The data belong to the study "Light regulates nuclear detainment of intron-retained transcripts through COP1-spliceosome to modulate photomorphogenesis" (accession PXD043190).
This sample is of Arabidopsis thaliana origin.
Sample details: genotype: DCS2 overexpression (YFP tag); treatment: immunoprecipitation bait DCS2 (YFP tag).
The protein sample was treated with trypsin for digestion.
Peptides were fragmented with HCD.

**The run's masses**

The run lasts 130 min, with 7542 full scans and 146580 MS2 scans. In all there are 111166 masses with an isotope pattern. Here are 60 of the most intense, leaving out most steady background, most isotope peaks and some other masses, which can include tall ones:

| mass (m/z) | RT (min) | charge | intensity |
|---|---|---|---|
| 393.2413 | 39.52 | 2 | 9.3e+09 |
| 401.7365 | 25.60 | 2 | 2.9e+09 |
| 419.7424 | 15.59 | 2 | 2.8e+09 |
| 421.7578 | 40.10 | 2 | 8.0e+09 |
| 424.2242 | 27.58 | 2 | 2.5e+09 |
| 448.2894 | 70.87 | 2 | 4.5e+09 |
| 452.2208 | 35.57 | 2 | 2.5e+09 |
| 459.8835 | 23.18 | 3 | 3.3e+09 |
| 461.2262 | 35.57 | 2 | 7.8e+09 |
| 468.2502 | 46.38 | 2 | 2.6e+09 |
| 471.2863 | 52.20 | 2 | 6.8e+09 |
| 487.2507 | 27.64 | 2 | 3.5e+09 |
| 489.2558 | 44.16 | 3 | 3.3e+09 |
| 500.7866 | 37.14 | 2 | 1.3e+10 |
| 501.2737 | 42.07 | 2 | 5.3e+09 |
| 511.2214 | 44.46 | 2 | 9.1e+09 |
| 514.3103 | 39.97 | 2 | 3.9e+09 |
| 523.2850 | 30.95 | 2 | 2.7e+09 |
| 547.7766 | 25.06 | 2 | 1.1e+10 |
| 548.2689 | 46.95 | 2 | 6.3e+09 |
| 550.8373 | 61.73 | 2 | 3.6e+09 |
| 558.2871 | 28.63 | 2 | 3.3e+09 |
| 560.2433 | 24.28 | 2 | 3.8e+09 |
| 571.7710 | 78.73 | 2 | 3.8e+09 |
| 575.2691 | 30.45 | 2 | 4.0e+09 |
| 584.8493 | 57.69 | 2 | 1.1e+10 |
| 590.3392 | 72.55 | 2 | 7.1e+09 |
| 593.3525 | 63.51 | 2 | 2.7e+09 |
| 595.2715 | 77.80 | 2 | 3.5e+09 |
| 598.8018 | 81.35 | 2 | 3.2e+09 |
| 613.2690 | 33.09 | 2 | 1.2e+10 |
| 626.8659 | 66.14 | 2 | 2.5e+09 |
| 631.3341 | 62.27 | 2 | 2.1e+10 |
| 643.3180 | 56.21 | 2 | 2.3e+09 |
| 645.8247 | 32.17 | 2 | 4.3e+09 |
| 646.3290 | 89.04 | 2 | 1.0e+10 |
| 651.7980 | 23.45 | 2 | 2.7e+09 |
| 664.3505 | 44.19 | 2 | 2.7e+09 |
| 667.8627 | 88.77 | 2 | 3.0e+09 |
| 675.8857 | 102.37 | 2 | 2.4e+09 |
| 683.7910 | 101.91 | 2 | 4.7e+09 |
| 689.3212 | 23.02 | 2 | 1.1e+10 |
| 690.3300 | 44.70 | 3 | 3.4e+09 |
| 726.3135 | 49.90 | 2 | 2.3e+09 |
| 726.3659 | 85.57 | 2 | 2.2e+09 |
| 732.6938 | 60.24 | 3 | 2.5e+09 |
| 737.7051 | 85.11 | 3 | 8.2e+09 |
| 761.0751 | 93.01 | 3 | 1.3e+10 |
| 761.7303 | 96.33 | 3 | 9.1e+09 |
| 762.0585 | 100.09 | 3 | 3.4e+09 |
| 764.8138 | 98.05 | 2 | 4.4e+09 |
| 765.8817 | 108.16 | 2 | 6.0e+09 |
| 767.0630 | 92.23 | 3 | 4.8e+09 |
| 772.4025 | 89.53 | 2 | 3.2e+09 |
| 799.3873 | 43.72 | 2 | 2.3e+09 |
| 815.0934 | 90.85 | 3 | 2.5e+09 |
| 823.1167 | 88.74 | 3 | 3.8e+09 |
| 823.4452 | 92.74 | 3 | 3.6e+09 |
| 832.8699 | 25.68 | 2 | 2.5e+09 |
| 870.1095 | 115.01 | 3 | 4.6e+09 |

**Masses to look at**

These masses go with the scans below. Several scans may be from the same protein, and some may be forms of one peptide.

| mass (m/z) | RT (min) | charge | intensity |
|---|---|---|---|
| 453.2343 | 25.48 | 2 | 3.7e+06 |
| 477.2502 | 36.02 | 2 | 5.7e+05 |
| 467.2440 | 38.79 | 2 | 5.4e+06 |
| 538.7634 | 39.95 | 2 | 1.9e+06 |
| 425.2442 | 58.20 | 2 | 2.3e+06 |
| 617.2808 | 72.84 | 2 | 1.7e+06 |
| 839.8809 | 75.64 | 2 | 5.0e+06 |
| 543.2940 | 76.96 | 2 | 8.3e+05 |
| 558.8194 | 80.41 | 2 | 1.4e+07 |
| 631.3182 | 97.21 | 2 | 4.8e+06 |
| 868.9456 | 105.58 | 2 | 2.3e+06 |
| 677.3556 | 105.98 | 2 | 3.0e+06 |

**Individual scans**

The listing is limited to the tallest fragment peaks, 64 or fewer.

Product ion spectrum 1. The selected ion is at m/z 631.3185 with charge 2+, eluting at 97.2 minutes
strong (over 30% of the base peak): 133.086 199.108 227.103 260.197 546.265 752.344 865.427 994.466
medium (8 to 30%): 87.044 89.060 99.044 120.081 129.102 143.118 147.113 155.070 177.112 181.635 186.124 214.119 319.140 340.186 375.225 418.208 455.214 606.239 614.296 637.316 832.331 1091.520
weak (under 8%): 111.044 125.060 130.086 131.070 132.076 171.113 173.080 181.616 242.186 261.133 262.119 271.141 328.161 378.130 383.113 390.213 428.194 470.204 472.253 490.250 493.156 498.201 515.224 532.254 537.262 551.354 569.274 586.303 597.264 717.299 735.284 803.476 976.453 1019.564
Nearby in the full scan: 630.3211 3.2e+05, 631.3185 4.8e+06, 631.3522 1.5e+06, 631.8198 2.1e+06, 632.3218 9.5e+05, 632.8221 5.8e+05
Peptide: GLPEIDFDDLK (0.99)
Matched peaks:
120.081,immonium F
129.102,y1-H2O
130.086,y1-NH3
143.118,a2
147.113,y1
171.113,b2
199.108,internal PE-CO
227.103,internal PE
242.186,y2-H2O
260.197,y2
340.186,internal LPE
375.225,y3
378.130,internal DFD
455.214,internal PEID
490.250,y4
493.156,internal DFDD
537.262,y9-H2O++
546.265,y9++
637.316,y5
752.344,y6
865.427,y7
976.453,y8-H2O
994.466,y8
1091.520,y9

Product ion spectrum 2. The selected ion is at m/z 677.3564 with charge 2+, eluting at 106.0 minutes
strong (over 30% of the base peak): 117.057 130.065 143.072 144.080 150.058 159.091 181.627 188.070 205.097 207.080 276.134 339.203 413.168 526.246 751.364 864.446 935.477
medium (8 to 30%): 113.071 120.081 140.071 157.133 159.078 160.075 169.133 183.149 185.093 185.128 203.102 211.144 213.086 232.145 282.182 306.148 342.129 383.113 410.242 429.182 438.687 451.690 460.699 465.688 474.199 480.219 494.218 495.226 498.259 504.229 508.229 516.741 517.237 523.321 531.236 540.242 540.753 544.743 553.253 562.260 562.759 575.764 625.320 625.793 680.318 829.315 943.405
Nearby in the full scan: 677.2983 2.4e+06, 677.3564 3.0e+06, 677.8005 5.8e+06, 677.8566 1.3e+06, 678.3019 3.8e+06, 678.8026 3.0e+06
Peptide: ALPLQPDEAIVGM (0.90)
Matched peaks:
150.058,y1
157.133,a2
185.128,b2
207.080,y2
282.182,b3
306.148,y3
523.321,b5
864.446,b8
935.477,b9

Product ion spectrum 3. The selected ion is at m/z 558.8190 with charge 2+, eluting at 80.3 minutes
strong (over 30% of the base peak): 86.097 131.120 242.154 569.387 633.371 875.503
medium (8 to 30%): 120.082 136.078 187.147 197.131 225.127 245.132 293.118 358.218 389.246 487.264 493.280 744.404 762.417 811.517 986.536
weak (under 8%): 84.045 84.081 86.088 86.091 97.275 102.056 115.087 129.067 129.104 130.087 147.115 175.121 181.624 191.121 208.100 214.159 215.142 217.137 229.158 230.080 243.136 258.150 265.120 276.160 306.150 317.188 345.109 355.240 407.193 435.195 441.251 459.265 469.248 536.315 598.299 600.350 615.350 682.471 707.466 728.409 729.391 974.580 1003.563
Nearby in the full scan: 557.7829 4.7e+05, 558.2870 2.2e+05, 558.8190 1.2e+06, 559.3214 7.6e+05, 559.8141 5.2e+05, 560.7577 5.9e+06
Peptide: IQIEPFLEK (0.99)
Matched peaks:
84.045,immonium E-H2O
84.081,immonium K-NH3
86.097,immonium L/I
102.056,immonium E
120.082,immonium F
129.104,y1-H2O
130.087,y1-NH3
147.115,y1
214.159,a2
215.142,internal IE-CO
217.137,internal PF-CO
225.127,b2-NH3
242.154,b2
243.136,internal IE
245.132,internal PF
258.150,y2-H2O
276.160,y2
317.188,y5++
355.240,b3
358.218,internal PFL
389.246,y3
487.264,internal IEPF
493.280,y8-H2O++
536.315,y4
633.371,y5
728.409,b6
744.404,y6-H2O
762.417,y6
875.503,y7
986.536,y8-NH3
1003.563,y8

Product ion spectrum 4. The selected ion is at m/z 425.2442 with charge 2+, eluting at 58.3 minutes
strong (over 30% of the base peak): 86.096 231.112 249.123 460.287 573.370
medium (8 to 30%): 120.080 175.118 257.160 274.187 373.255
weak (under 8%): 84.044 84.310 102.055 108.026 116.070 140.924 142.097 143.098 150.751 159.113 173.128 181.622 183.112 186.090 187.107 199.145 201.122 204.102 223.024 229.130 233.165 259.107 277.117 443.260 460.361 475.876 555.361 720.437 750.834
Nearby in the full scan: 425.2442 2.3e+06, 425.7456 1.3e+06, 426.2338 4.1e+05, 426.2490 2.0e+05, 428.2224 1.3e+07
Peptide: EFLSVVR (0.99)
Matched peaks:
84.044,immonium E-H2O
86.096,immonium L/I
102.055,a1
120.080,immonium F
159.113,internal SV-CO
173.128,internal LS-CO
175.118,y1
183.112,internal LS-H2O
187.107,internal SV
199.145,internal VV
201.122,internal LS
249.123,a2
257.160,y2-NH3
259.107,b2-H2O
274.187,y2
277.117,b2
373.255,y3
443.260,y4-NH3
460.287,y4
555.361,y5-H2O
573.370,y5
720.437,y6

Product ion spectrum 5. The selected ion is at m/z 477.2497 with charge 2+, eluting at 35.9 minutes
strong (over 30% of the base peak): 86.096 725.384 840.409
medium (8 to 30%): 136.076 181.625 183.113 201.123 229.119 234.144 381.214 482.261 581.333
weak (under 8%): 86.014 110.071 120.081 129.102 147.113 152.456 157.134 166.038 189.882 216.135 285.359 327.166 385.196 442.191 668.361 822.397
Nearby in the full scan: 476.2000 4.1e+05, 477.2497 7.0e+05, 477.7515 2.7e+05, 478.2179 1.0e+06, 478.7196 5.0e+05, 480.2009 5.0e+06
Peptide: IDGSVTFSK (0.99)
Matched peaks:
86.096,immonium L/I
120.081,immonium F
129.102,y1-H2O
147.113,y1
201.123,a2
216.135,y2-H2O
229.119,b2
234.144,y2
381.214,y3
482.261,y4
581.333,y5
668.361,y6
725.384,y7
822.397,y8-H2O
840.409,y8

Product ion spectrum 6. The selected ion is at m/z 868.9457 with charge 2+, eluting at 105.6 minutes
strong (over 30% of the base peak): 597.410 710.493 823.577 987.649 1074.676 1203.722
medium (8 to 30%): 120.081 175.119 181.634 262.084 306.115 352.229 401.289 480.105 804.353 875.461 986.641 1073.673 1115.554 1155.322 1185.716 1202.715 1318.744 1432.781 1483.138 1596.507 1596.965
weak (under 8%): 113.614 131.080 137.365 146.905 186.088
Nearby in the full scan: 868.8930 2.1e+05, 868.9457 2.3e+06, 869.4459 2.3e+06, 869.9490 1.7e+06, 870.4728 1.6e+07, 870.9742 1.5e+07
Peptide: SAM(ox)NDESYILPVLLR (0.99)
Matched peaks:
131.080,a2
175.119,y1
262.084,internal M(ox)N
306.115,b3
401.289,y3
597.410,y5
710.493,y6
823.577,y7
986.641,y8
1073.673,y9
1202.715,y10

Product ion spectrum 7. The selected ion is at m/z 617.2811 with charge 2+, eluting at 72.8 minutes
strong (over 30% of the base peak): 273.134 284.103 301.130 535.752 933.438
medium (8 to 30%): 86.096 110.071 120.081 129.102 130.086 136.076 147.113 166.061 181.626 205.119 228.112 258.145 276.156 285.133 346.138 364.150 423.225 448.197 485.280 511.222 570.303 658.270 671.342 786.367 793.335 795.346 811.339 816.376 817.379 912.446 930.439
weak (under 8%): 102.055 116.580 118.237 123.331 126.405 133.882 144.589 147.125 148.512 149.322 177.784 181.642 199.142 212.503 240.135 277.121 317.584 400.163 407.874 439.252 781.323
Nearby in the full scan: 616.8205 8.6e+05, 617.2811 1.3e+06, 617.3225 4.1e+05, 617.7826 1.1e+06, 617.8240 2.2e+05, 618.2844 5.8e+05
Peptide: YHFDTFFEK (0.99)
Matched peaks:
102.055,immonium E
110.071,immonium H
120.081,immonium F
129.102,y1-H2O
130.086,y1-NH3
136.076,immonium Y
147.113,y1
258.145,y2-H2O
273.134,a2
276.156,y2
277.121,internal FE
285.133,internal HF
301.130,b2
346.138,internal FDT-H2O
364.150,internal FDT
400.163,internal HFD
423.225,y3
448.197,b3
511.222,internal FDTF
535.752,y8++
671.342,y5
786.367,y6
793.335,b6-H2O
811.339,b6
933.438,y7

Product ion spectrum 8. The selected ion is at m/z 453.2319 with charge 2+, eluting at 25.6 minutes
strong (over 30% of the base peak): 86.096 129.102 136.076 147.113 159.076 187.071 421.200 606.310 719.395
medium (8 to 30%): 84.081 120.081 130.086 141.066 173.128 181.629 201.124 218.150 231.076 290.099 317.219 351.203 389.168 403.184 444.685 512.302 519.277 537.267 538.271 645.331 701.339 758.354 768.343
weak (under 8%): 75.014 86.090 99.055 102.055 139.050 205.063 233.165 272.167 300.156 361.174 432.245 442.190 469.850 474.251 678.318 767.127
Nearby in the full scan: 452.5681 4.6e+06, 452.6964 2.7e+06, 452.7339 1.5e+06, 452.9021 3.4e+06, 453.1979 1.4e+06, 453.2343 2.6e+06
Peptide: DALSSDVAK (0.99)
Matched peaks:
84.081,immonium K-NH3
86.096,immonium L/I
129.102,y1-H2O
130.086,y1-NH3
147.113,y1
159.076,a2
187.071,b2
201.124,y2-NH3
218.150,y2
290.099,internal SSD
300.156,b3
317.219,y3
389.168,internal SSDV
403.184,internal LSSD
432.245,y4
519.277,y5
606.310,y6
719.395,y7

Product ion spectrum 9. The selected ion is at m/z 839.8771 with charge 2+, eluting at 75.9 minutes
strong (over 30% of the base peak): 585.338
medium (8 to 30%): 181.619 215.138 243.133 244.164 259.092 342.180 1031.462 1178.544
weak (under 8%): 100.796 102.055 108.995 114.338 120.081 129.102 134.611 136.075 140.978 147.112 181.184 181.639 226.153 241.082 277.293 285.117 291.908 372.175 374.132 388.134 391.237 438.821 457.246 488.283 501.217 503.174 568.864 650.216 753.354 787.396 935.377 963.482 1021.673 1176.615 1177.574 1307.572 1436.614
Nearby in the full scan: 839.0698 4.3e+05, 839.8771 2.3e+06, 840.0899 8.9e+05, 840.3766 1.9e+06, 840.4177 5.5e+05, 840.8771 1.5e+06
Peptide: IEEEFDESDPPFPK (0.99)
Matched peaks:
102.055,immonium E
120.081,immonium F
129.102,y1-H2O
147.112,y1
215.138,a2
226.153,y2-H2O
241.082,internal EE-H2O
243.133,b2
244.164,y2
259.092,internal EE
342.180,internal PPF
372.175,b3
388.134,internal EEE
391.237,y3
488.283,y4
501.217,b4
585.338,y5
787.396,y7
1031.462,y9
1307.572,y11
1436.614,y12

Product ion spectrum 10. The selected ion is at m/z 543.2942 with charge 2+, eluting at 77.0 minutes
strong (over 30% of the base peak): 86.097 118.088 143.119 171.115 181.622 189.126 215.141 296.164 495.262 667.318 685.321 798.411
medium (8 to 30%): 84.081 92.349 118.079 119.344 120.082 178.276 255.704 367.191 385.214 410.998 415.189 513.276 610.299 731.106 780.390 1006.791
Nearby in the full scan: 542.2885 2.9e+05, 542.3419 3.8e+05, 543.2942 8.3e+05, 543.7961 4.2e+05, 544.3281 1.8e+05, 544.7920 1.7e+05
Peptide: EIAAQDGIVAV (0.99)
Matched peaks:
86.097,immonium L/I
118.088,y1
171.115,y2-H2O
189.126,y2
215.141,a2
296.164,b3-H2O
385.214,b4
495.262,b5-H2O
513.276,b5
667.318,b7-H2O
685.321,b7
798.411,b8

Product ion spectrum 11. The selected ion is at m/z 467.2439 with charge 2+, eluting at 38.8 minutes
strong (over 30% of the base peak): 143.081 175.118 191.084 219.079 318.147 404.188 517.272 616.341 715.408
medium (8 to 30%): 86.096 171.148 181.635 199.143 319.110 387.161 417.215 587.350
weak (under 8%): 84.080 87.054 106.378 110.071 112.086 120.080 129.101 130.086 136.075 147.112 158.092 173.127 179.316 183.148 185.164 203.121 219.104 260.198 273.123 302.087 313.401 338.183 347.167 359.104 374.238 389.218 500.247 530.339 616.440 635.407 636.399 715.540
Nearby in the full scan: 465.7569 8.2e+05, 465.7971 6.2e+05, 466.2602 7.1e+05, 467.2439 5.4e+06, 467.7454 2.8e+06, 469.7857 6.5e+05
Peptide: SMVVIGGDR (0.99)
Matched peaks:
86.096,immonium L/I
112.086,immonium R-NH3
158.092,y1-NH3
171.148,internal VV-CO
175.118,y1
191.084,a2
199.143,internal VV
219.079,b2
318.147,b3
347.167,y3
387.161,y4-NH3
389.218,a4
404.188,y4
417.215,b4
500.247,y5-NH3
517.272,y5
616.341,y6
715.408,y7

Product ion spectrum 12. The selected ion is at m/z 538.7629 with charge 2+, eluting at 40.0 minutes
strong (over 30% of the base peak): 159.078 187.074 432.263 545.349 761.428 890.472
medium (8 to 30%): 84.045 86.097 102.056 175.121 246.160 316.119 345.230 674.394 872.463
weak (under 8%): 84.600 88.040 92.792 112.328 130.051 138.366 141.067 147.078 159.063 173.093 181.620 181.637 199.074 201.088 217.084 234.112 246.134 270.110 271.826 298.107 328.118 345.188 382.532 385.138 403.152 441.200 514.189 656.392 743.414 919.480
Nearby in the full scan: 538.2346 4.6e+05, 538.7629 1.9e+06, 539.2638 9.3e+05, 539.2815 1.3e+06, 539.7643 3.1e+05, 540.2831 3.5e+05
Peptide: DAESELSVAR (0.99)
Matched peaks:
84.045,immonium E-H2O
86.097,immonium L/I
88.040,a1
102.056,immonium E
159.078,a2
175.121,y1
187.074,b2
199.074,internal ES-H2O
201.088,internal AE
217.084,internal ES
246.160,y2
298.107,b3-H2O
316.119,b3
345.230,y3
385.138,b4-H2O
403.152,b4
432.263,y4
514.189,b5-H2O
545.349,y5
674.394,y6
743.414,y7-H2O
761.428,y7
872.463,y8-H2O
890.472,y8

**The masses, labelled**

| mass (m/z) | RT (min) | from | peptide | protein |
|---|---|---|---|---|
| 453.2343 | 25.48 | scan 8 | DALSSDVAK | UPL2 (or a close relative) |
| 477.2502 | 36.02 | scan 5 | IDGSVTFSK | UPL2 |
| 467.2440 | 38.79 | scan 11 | SMVVIGGDR | AXR4 |
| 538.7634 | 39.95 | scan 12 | DAESELSVAR | UPL2 |
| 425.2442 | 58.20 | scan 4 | EFLSVVR | UPL2 |
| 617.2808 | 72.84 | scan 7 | YHFDTFFEK | UPL2 |
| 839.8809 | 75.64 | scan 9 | IEEEFDESDPPFPK | UPL2 |
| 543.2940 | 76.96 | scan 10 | EIAAQDGIVAV | UPL2 |
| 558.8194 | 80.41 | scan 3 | IQIEPFLEK | At5g03900 |
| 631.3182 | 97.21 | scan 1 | GLPEIDFDDLK | UPL2 (or a close relative) |
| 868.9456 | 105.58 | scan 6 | SAM(ox)NDESYILPVLLR | At5g03900 |
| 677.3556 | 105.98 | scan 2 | ALPLQPDEAIVGM | UPL2 |

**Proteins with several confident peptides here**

- Scans 1, 2, 4, 5, 7, 8, 9, 10 and 12: 9 peptides of E3 ubiquitin-protein ligase UPL2 (UPL2, Q8H0T4). These scans cover residues 54-62, 72-85, 940-946, 1267-1279, 1442-1452, 1521-1529, 2983-2992, 3229-3237 and 3537-3547 of its 3658 residues. 2 of the peptides could also come from a close relative.
- Scans 3 and 6: 2 peptides of Uncharacterized protein At5g03900, chloroplastic (At5g03900, Q8GW20). These scans cover residues 161-169 and 308-322 of its 523 residues.